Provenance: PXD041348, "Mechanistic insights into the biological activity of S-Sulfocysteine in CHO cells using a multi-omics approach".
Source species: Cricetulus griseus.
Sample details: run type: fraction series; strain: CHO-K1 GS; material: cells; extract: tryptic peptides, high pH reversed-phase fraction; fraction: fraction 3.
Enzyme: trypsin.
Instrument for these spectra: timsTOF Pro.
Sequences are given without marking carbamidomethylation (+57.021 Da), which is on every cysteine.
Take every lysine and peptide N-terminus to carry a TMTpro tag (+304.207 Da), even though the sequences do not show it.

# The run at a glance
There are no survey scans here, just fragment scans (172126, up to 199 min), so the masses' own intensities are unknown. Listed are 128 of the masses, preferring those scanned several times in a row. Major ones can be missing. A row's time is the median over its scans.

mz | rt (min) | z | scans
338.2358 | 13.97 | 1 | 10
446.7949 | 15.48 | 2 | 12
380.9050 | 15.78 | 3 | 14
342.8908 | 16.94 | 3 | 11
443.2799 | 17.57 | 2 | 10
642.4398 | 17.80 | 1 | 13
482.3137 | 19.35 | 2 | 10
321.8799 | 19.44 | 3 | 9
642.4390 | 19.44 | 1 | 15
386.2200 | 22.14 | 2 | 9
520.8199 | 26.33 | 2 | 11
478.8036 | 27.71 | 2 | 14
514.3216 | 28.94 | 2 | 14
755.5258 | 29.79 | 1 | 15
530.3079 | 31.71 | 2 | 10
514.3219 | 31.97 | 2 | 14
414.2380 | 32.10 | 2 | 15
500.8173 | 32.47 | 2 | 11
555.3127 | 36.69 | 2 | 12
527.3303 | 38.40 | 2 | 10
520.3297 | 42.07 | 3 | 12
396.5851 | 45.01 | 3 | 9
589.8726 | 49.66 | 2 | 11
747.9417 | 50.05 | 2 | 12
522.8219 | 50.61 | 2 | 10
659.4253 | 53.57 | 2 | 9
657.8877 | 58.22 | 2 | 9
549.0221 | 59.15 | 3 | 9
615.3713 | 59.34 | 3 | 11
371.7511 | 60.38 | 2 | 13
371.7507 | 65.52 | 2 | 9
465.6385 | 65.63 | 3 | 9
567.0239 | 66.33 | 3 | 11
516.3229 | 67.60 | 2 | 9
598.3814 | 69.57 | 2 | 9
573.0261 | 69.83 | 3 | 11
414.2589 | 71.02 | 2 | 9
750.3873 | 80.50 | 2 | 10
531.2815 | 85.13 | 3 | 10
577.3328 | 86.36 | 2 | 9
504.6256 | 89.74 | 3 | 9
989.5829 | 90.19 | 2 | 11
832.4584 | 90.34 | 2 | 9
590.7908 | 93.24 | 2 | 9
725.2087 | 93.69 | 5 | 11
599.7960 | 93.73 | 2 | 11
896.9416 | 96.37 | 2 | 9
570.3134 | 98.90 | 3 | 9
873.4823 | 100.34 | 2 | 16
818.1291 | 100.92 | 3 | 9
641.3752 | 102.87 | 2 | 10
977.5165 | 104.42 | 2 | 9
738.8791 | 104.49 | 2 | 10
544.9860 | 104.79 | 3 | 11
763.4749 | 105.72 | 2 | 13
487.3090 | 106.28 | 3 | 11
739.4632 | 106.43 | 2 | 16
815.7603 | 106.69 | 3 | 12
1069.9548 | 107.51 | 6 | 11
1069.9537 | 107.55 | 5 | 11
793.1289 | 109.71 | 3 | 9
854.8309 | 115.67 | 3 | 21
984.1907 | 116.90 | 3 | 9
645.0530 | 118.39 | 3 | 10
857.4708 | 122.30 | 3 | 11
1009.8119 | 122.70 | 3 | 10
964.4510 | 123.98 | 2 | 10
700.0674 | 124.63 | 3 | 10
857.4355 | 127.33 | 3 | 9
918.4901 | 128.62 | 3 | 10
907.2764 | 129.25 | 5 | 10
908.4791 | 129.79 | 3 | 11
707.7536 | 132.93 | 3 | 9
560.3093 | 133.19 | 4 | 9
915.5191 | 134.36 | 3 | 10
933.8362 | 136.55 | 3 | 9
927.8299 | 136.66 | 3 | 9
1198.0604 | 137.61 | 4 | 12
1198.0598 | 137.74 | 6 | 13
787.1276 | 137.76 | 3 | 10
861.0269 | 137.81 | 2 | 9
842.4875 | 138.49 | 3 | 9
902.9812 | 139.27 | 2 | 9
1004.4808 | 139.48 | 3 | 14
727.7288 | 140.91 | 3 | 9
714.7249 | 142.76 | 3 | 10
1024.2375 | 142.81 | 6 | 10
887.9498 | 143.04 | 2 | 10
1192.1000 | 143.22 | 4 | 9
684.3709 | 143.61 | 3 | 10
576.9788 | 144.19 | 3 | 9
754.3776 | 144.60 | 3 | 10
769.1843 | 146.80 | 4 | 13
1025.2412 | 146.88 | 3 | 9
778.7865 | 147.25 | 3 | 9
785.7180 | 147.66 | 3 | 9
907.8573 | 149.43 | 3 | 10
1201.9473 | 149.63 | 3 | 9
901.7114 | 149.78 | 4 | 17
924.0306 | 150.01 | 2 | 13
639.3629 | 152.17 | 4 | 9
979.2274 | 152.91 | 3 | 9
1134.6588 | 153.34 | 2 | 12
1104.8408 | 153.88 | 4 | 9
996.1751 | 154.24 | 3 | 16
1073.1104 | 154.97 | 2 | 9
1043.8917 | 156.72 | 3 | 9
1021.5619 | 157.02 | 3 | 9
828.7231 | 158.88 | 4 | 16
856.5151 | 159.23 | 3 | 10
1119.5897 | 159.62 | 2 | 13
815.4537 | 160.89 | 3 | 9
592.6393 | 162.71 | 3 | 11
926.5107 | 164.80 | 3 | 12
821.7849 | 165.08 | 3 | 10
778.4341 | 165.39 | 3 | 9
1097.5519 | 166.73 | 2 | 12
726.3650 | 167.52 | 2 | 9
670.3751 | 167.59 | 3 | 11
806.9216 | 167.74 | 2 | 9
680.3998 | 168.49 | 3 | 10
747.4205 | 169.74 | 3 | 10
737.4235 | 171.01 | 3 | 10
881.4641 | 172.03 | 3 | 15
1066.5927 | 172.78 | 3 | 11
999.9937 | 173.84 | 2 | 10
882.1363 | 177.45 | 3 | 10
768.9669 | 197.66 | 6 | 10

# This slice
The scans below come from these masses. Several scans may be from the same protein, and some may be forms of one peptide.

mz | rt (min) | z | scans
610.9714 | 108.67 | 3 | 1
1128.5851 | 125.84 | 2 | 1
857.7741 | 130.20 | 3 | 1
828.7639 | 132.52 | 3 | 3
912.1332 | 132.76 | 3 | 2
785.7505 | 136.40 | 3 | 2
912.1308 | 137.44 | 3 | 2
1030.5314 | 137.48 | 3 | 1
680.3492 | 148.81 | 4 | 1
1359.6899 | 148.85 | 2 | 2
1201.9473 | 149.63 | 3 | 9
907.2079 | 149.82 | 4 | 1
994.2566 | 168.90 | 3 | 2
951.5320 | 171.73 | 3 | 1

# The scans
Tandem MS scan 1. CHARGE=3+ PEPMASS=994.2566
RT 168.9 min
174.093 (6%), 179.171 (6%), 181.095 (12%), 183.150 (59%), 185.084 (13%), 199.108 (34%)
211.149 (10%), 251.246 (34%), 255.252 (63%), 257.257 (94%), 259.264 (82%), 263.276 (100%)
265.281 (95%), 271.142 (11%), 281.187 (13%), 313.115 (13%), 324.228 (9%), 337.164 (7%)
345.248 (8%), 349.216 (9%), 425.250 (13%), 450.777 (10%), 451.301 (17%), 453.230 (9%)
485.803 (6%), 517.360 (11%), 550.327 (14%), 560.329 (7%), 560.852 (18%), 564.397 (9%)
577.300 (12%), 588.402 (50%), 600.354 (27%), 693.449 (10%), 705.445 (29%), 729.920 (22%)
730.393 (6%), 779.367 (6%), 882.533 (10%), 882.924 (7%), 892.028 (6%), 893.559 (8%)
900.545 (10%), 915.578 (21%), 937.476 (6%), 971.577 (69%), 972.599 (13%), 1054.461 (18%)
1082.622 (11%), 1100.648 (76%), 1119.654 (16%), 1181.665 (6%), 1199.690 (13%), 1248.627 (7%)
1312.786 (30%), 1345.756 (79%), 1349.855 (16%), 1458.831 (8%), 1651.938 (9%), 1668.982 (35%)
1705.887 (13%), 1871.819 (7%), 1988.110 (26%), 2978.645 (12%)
Peptide call: VIAPTNAEVLPILPEPESLELK
Probability correct: 99%
From: MAP kinase-activating death domain protein (Madd, A0A9J7G7G9)
What each peak is:
m/z 564.397: y2
m/z 693.449: y3
m/z 893.559: y5
m/z 1119.654: y7
m/z 560.329: y7++
m/z 1345.756: y9
m/z 1458.831: y10
m/z 729.920: y10++
m/z 1668.982: y12
m/z 517.360: b2
m/z 588.402: b3
m/z 900.545: b6
m/z 971.577: b7
m/z 1100.648: b8
m/z 1199.690: b9
m/z 1312.786: b10
m/z 1651.938: y12-NH3
m/z 882.533: b6-H2O
m/z 1082.622: b8-H2O
m/z 1181.665: b9-H2O
m/z 324.228: internal-LPI

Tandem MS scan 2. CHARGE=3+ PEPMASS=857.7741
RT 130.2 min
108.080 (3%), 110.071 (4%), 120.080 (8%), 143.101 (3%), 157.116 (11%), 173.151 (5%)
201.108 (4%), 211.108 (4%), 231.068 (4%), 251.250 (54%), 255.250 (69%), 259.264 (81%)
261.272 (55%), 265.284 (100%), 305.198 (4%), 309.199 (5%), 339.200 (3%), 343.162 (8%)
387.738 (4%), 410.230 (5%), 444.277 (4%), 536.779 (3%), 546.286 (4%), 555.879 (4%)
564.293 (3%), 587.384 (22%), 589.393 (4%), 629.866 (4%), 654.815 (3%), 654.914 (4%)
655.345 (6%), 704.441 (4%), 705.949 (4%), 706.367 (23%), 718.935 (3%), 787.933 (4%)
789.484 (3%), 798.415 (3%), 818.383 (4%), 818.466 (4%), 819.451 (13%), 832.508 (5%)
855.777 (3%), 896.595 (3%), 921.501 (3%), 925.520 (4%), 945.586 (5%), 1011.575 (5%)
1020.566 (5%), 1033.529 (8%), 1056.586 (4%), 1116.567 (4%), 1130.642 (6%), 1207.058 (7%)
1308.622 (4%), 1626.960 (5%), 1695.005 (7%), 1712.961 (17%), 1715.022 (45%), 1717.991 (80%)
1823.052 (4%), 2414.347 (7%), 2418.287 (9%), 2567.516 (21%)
Peptide call: SGDAAIVDMVPGKPMCVES
Probability correct: 60%
From: Elongation factor 1-alpha 1 (EEF1A1, P62629), if the peptide is right
What each peak is:
m/z 564.293: b3
m/z 706.367: b5
m/z 819.451: b6
m/z 925.520: b13++
m/z 546.286: b3-H2O

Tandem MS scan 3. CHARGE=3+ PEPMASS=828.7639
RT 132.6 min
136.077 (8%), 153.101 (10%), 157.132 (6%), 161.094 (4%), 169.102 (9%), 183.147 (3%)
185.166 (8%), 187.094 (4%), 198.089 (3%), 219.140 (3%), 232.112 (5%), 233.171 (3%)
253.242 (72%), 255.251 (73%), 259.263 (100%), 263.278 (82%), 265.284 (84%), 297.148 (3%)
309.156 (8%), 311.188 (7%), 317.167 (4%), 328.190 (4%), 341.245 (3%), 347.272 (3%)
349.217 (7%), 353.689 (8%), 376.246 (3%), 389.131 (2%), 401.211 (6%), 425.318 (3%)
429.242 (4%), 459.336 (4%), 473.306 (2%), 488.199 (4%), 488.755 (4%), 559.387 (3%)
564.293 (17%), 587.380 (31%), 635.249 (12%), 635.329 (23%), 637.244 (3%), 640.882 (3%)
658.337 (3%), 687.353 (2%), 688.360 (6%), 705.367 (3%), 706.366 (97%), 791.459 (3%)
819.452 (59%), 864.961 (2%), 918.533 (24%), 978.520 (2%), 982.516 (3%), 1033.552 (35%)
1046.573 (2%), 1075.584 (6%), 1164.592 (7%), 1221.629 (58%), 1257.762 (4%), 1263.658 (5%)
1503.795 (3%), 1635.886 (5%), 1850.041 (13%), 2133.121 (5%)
Peptide call: SGDAAIVDMVPGKPMCVE
Probability correct: 99%
From: Elongation factor 1-alpha 1 (EEF1A1, P62629)
What each peak is:
m/z 635.249: y5
m/z 1221.629: y8
m/z 564.293: b3
m/z 635.329: b4
m/z 706.366: b5
m/z 819.452: b6
m/z 918.533: b7
m/z 1033.552: b8
m/z 1164.592: b9
m/z 1263.658: b10
m/z 1850.041: b13
m/z 688.360: b5-H2O
m/z 791.459: a6
m/z 389.131: internal-PMC
m/z 488.199: internal-PMCV
m/z 587.380: internal-PGK

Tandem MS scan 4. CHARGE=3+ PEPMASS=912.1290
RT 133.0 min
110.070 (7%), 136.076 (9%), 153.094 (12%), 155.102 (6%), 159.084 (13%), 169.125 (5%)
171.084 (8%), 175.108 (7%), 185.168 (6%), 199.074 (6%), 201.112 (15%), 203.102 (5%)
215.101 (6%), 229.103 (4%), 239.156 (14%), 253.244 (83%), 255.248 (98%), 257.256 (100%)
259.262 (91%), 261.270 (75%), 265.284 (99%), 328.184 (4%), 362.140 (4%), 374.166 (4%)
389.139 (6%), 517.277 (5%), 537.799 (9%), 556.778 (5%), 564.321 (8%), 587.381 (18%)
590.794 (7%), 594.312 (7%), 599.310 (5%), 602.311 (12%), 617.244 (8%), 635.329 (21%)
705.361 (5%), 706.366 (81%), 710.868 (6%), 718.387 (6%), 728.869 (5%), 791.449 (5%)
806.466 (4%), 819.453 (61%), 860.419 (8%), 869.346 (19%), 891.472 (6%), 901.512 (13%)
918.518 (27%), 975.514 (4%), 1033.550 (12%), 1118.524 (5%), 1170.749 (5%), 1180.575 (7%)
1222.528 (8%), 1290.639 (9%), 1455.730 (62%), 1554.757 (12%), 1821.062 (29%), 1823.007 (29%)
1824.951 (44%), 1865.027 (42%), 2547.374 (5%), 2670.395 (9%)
Relative to scan 3, this peptide measures about 250.10 Da heavier. The peaks in common include scan 3's b4, b5, b6, b7 and b8.
Peptide call: SGDAAIVDM[Oxidation]VPGKPMCVESF
Probability correct: 90%
From: Elongation factor 1-alpha 1 (EEF1A1, P62629)
What each peak is:
m/z 869.346: y7
m/z 1455.730: y10
m/z 635.329: b4
m/z 706.366: b5
m/z 819.453: b6
m/z 918.518: b7
m/z 1033.550: b8
m/z 1180.575: b9
m/z 328.184: internal-IVD
m/z 587.381: internal-PGK
m/z 617.244: internal-PMCVE

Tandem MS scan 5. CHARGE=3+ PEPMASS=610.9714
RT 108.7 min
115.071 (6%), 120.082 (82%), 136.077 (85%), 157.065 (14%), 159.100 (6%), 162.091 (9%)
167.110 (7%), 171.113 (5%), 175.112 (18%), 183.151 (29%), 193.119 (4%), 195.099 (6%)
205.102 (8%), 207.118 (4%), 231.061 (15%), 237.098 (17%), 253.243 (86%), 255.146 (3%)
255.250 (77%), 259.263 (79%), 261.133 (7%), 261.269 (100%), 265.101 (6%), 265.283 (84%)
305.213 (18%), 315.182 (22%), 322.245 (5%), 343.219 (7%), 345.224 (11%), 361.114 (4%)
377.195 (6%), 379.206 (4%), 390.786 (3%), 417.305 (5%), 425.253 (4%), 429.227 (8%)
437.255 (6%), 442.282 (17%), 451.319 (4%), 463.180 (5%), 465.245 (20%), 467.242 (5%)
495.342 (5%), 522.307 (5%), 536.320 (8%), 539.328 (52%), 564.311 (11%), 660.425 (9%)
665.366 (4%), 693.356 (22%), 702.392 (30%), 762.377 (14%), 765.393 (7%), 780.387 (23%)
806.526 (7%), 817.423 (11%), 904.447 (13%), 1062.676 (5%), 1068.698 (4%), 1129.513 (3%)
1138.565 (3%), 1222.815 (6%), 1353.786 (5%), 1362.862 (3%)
Peptide call: CVESFSDYPPLGR
Probability correct: 99%
From: Elongation factor 1-alpha 1 (EEF1A1, P62629)
What each peak is:
m/z 345.224: y3
m/z 442.282: y4
m/z 539.328: y5
m/z 702.392: y6
m/z 817.423: y7
m/z 904.447: y8
m/z 1138.565: y10
m/z 465.245: b1
m/z 564.311: b2
m/z 693.356: b3
m/z 780.387: b4
m/z 1129.513: b7
m/z 425.253: y4-NH3
m/z 522.307: y5-NH3
m/z 762.377: b4-H2O
m/z 437.255: a1
m/z 536.320: a2
m/z 665.366: a3
m/z 463.180: internal-SDYP
m/z 120.082: Imm-F
m/z 136.077: Imm-Y
m/z 305.213: intact tag

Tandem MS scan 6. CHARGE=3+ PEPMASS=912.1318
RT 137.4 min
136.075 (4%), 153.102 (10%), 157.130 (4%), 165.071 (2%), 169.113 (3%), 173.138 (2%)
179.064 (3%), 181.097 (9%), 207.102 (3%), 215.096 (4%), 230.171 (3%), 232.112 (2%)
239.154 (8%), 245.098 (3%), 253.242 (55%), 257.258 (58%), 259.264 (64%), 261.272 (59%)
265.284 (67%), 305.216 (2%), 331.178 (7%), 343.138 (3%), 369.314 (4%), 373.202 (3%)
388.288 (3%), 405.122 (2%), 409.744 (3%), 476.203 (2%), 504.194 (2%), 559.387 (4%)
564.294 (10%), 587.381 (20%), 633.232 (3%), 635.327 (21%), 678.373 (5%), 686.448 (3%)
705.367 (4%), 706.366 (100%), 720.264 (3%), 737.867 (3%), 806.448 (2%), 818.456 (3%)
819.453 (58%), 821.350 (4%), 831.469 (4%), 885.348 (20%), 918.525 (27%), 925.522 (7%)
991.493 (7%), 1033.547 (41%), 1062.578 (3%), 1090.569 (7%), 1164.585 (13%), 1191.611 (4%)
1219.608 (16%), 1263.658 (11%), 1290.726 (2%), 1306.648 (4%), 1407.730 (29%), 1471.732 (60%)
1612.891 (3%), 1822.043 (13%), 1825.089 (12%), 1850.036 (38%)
The same precursor as scan 4, but 4 min later. A modification may sit on another residue here, which would move the fragments between the two sites. Shared peaks include scan 4's b4, b5, b6, b7 and b8.
Peptide call: SGDAAIVDMVPGKPM[Oxidation]CVESF
Probability correct: 80%
Runners-up: SGDAAIVDMVPGKP[Oxidation]MCVESF (prob. 10%)
From: Elongation factor 1-alpha 1 (EEF1A1, P62629)
What each peak is, assuming the first:
m/z 885.348: y7
m/z 1471.732: y10
m/z 564.294: b3
m/z 635.327: b4
m/z 706.366: b5
m/z 819.453: b6
m/z 918.525: b7
m/z 1033.547: b8
m/z 1164.585: b9
m/z 1263.658: b10
m/z 1850.036: b13
m/z 925.522: b13++
m/z 821.350: y7-CH4SO
m/z 1407.730: y10-CH4SO
m/z 678.373: a5
m/z 1822.043: a13
m/z 504.194: internal-PM[Oxidation]CV
m/z 587.381: internal-PGK
m/z 686.448: internal-VPGK
m/z 720.264: internal-PM[Oxidation]CVES
m/z 831.469: internal-PGKPM[Oxidation]
m/z 305.216: intact tag

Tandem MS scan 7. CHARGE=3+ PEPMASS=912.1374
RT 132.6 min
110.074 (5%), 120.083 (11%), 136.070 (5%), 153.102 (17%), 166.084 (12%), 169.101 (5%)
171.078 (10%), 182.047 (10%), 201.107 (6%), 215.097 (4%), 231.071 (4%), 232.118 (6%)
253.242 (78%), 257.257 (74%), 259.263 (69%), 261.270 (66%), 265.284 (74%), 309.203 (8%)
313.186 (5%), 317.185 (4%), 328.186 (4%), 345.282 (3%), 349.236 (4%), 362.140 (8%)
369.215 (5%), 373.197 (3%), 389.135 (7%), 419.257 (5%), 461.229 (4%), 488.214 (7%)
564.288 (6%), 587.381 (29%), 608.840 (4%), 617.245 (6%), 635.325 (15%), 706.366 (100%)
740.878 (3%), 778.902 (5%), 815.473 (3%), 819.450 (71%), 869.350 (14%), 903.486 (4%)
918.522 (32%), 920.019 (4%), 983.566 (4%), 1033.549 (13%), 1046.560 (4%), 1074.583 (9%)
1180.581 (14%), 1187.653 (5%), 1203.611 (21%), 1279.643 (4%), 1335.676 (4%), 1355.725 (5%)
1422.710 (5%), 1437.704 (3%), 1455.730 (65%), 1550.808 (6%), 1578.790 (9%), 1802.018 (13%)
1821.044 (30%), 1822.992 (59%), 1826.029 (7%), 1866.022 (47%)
The same precursor as scan 4 and at about the same time. Shared peaks include scan 4's b4, b5, b6, b7, b8, b9, y7 and y10.
Peptide call: SGDAAIVDM[Oxidation]VPGKPMCVESF
Probability correct: 90%
From: Elongation factor 1-alpha 1 (EEF1A1, P62629)
What each peak is:
m/z 166.084: y1
m/z 869.350: y7
m/z 1455.730: y10
m/z 564.288: b3
m/z 635.325: b4
m/z 706.366: b5
m/z 819.450: b6
m/z 918.522: b7
m/z 1033.549: b8
m/z 1180.581: b9
m/z 1279.643: b10
m/z 1866.022: b13
m/z 1437.704: y10-H2O
m/z 1802.018: b13-CH4SO
m/z 328.186: internal-IVD
m/z 587.381: internal-PGK
m/z 815.473: internal-PGKPM
m/z 120.083: Imm-F

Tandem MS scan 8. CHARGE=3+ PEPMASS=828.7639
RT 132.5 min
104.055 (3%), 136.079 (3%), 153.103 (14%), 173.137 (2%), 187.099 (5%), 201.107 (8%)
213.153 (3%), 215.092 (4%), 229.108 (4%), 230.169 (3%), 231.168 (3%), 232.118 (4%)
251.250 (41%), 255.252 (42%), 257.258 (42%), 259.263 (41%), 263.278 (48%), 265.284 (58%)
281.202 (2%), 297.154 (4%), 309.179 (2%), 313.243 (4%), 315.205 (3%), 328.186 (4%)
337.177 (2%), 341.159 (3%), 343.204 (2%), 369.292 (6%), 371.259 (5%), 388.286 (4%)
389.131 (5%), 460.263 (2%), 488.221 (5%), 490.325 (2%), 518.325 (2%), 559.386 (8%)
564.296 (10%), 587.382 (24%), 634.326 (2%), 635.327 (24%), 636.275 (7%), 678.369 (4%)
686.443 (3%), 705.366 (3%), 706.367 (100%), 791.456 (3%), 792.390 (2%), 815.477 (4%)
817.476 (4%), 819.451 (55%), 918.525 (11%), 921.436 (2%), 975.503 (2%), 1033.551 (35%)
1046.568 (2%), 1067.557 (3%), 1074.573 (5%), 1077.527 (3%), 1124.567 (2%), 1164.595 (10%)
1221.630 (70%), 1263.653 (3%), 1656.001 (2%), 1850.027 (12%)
The same precursor as scan 3 and at about the same time. Recurring here: that scan's b5, b6, b7, b8, b9, b10, b13 and y8.
Peptide call: SGDAAIVDMVPGKPMCVE
Probability correct: 99%
From: Elongation factor 1-alpha 1 (EEF1A1, P62629)
What each peak is:
m/z 1067.557: y6
m/z 1124.567: y7
m/z 1221.630: y8
m/z 564.296: b3
m/z 635.327: b4
m/z 706.367: b5
m/z 819.451: b6
m/z 918.525: b7
m/z 1033.551: b8
m/z 1164.595: b9
m/z 1263.653: b10
m/z 1850.027: b13
m/z 678.369: a5
m/z 791.456: a6
m/z 328.186: internal-IVD
m/z 389.131: internal-PMC
m/z 587.382: internal-PGK
m/z 815.477: internal-PGKPM
m/z 975.503: internal-PGKPMC
m/z 104.055: Imm-M

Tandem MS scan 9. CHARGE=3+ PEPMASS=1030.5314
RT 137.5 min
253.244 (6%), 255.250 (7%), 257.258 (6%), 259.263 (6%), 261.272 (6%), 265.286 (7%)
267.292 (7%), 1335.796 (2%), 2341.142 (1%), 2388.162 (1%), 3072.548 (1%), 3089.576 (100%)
Peptide call: VDMVPGKPMCVESFSDYPPLGR
Probability correct: 60%
From: Elongation factor 1-alpha 1 (EEF1A1, P62629), if the peptide is right
What each peak is:
m/z 2341.142: y18
m/z 1335.796: b7
m/z 2388.162: b16
m/z 3089.576: precursor

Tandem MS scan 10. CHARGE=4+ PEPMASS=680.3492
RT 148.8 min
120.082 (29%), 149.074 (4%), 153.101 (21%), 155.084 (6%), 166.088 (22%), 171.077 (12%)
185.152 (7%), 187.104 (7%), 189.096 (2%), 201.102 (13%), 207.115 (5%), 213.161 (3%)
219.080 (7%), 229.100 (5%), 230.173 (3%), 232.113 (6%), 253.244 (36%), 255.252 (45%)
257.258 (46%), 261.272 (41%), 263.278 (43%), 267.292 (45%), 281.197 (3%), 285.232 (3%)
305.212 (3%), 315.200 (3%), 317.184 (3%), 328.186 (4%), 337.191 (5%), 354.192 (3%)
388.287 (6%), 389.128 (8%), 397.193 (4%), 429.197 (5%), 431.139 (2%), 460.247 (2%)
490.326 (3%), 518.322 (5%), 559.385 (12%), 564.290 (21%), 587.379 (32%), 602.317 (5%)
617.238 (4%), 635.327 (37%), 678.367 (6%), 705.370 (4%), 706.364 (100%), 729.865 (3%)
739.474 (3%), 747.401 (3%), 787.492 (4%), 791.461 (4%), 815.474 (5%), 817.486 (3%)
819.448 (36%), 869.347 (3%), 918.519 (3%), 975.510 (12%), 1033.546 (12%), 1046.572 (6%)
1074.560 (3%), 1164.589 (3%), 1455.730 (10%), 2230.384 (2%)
Relative to scan 4, this peptide measures about 16.00 Da lighter. Recurring here: scan 4's b4, b5, b6, b7, b8, y7 and y10. Moved by the same mass: that scan's b9 to 1164.589.
Peptide call: SGDAAIVDMVPGKPMCVESF
Probability correct: 99%
From: Elongation factor 1-alpha 1 (EEF1A1, P62629)
What each peak is:
m/z 166.088: y1
m/z 869.347: y7
m/z 1455.730: y10
m/z 564.290: b3
m/z 635.327: b4
m/z 706.364: b5
m/z 819.448: b6
m/z 918.519: b7
m/z 1033.546: b8
m/z 1164.589: b9
m/z 678.367: a5
m/z 328.186: internal-IVD
m/z 389.128: internal-PMC
m/z 587.379: internal-PGK
m/z 617.238: internal-PMCVE
m/z 815.474: internal-PGKPM
m/z 120.082: Imm-F
m/z 305.212: intact tag

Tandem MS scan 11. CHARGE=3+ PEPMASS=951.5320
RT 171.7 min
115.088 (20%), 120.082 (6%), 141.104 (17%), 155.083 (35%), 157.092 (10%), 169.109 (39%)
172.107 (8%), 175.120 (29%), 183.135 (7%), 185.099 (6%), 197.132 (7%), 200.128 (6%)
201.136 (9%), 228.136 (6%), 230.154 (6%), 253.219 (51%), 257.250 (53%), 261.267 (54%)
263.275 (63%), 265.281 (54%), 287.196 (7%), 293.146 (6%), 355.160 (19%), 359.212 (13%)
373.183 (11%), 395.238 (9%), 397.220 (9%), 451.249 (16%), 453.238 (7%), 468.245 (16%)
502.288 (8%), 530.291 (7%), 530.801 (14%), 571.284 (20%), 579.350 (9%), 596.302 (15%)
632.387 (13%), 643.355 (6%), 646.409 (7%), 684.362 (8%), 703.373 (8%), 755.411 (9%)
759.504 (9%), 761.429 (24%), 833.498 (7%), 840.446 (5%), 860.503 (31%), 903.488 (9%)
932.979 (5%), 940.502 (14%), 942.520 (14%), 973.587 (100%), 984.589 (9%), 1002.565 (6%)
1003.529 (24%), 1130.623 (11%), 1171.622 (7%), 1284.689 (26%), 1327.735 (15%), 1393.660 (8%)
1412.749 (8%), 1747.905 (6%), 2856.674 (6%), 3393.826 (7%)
Peptide call: VDIEVLPQELQPALTFALPDPSR
Probability correct: 99%
From: MAP kinase-activating death domain protein (Madd, A0A9J7G7G9)
What each peak is:
m/z 175.120: y1
m/z 571.284: y5
m/z 684.362: y6
m/z 755.411: y7
m/z 1003.529: y9
m/z 1284.689: y12
m/z 1412.749: y13
m/z 940.502: y17++
m/z 632.387: b3
m/z 761.429: b4
m/z 860.503: b5
m/z 973.587: b6
m/z 1327.735: b9
m/z 355.160: internal-PQE
m/z 468.245: internal-LPQE
m/z 596.302: internal-PQELQ
m/z 120.082: Imm-F

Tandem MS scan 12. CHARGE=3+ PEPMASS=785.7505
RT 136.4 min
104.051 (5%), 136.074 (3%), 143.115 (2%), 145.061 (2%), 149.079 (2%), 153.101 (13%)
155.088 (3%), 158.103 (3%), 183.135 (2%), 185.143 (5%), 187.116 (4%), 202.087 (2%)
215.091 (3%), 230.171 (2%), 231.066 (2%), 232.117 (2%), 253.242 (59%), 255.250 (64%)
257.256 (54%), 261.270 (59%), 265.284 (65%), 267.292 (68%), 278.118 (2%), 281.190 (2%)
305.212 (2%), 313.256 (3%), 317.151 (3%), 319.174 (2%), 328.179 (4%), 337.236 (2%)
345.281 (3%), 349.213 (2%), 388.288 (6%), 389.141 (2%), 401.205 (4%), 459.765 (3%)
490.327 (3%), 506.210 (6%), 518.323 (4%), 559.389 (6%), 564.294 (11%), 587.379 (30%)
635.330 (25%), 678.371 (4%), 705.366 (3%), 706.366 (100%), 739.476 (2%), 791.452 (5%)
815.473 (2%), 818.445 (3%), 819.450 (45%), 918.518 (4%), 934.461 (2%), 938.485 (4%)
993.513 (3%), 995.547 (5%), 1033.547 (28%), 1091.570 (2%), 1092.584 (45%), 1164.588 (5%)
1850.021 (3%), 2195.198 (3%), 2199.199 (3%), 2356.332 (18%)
Relative to scan 3, the neutral mass is about 129.04 Da lighter. Recurring here: scan 3's b3, b4, b5, b6, b7, b8, b9 and b13. Moved by the same mass: scan 3's y5 to 506.210 (y4 here), y8 to 1092.584 (y7 here).
Peptide call: SGDAAIVDMVPGKPMCV
Probability correct: 99%
From: Elongation factor 1-alpha 1 (EEF1A1, P62629)
What each peak is:
m/z 278.118: y2
m/z 506.210: y4
m/z 1092.584: y7
m/z 564.294: b3
m/z 635.330: b4
m/z 706.366: b5
m/z 819.450: b6
m/z 918.518: b7
m/z 1033.547: b8
m/z 1164.588: b9
m/z 1850.021: b13
m/z 678.371: a5
m/z 791.452: a6
m/z 587.379: internal-PGK
m/z 815.473: internal-PGKPM
m/z 104.051: Imm-M
m/z 305.212: intact tag

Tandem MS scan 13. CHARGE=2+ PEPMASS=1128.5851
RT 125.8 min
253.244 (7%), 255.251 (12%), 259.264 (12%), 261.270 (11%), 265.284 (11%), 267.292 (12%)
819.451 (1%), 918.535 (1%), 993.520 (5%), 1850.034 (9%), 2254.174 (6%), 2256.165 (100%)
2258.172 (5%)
Relative to scan 12, the neutral mass is about 99.07 Da lighter. The peaks in common include scan 12's b6, b7 and b13. Moved by the same mass: that scan's y7 to 993.520 (y6 here).
Peptide call: SGDAAIVDMVPGKPMC
Probability correct: 90%
From: Elongation factor 1-alpha 1 (EEF1A1, P62629)
What each peak is:
m/z 993.520: y6
m/z 819.451: b6
m/z 918.535: b7
m/z 1850.034: b13
m/z 2256.165: precursor

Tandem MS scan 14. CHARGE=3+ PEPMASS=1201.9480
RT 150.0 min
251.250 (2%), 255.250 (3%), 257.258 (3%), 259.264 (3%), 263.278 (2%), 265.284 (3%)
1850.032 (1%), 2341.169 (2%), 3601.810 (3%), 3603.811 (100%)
Peptide call: SGDAAIVDMVPGKPMCVESFSDYPPLGR
Probability correct: 60%
Runners-up: FFGRLSHLNLCVTNAMREDLAENWHIR (prob. 10%)
From: Elongation factor 1-alpha 1 (EEF1A1, P62629), if the peptide is right
What each peak is, assuming the first:
m/z 2341.169: y18
m/z 1850.032: b13
m/z 3603.811: precursor

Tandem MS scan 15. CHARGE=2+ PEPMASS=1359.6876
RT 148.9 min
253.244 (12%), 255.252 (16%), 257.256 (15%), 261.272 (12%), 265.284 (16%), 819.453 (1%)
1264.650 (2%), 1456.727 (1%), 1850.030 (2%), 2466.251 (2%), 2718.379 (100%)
Peptide call: SGDAAIVDMVPGKPMCVESF
Probability correct: 60%
From: Elongation factor 1-alpha 1 (EEF1A1, P62629), if the peptide is right
What each peak is:
m/z 819.453: b6
m/z 1850.030: b13
m/z 2466.251: b18
m/z 2718.379: precursor

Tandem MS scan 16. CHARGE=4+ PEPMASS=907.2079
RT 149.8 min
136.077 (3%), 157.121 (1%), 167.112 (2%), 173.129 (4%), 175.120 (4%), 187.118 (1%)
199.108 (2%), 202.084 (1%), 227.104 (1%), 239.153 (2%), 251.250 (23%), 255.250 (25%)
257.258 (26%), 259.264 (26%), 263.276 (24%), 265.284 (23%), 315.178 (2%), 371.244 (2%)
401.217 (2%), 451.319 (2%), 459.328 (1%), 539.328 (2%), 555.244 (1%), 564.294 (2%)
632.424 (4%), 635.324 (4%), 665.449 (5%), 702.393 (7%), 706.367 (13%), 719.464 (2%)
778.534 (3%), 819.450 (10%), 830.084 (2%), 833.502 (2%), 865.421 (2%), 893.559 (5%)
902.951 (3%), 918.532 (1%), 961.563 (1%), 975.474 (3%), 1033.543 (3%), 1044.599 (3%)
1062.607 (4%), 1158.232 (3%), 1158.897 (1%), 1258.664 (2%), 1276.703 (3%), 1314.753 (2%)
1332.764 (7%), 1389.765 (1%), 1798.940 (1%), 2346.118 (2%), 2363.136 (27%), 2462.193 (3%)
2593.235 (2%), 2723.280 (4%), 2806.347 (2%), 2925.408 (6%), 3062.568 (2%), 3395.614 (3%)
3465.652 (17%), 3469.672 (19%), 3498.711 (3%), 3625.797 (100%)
Peptide call: SGDAAIVDMVPGKPMCVESFSDYPPLGR with a sodium ion in place of a proton (+21.982 Da); the site is not settled
Probability correct: 40%
From: Elongation factor 1-alpha 1 (EEF1A1, P62629), if the peptide is right
What each peak is:
m/z 175.120: y1
m/z 539.328: y5
m/z 702.393: y6
m/z 2363.136: y18
m/z 2462.193: y19
m/z 2593.235: y20
m/z 564.294: b3
m/z 635.324: b4
m/z 706.367: b5
m/z 819.450: b6
m/z 918.532: b7
m/z 1033.543: b8
m/z 2346.118: y18-NH3
m/z 902.951: precursor-NH3++++
m/z 3625.797: precursor
m/z 136.077: Imm-Y

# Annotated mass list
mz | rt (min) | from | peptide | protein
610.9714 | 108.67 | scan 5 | CVESFSDYPPLGR | EEF1A1
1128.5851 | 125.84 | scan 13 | SGDAAIVDMVPGKPMC | EEF1A1
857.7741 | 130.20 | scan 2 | SGDAAIVDMVPGKPMCVES (uncertain) | EEF1A1, if the peptide is right
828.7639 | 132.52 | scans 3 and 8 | SGDAAIVDMVPGKPMCVE | EEF1A1
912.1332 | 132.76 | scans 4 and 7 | SGDAAIVDM[Oxidation]VPGKPMCVESF | EEF1A1
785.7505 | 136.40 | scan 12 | SGDAAIVDMVPGKPMCV | EEF1A1
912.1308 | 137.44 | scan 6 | SGDAAIVDMVPGKPM[Oxidation]CVESF (site uncertain) | EEF1A1
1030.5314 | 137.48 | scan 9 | VDMVPGKPMCVESFSDYPPLGR (uncertain) | EEF1A1, if the peptide is right
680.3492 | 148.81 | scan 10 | SGDAAIVDMVPGKPMCVESF | EEF1A1
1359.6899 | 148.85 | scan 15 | SGDAAIVDMVPGKPMCVESF (uncertain) | EEF1A1, if the peptide is right
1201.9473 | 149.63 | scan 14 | SGDAAIVDMVPGKPMCVESFSDYPPLGR (uncertain) | EEF1A1, if the peptide is right
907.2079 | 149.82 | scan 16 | SGDAAIVDMVPGKPMCVESFSDYPPLGR with a sodium ion in place of a proton (+21.982 Da); the site is not settled (only a guess) | EEF1A1, if the peptide is right
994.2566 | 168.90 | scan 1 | VIAPTNAEVLPILPEPESLELK | Madd
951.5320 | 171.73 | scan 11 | VDIEVLPQELQPALTFALPDPSR | Madd

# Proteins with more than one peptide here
- Scans 1 and 11: 2 peptides of MAP kinase-activating death domain protein (Madd, A0A9J7G7G9). These scans cover residues 266-288 and 403-424 of its 1646 residues.
- Scans 3, 4, 5, 6, 7, 8, 10, 12 and 13: 5 peptides of Elongation factor 1-alpha 1 (EEF1A1, P62629). These scans cover residues 396-423 of its 462 residues. Scans 2, 9, 14, 15 and 16 may belong here too.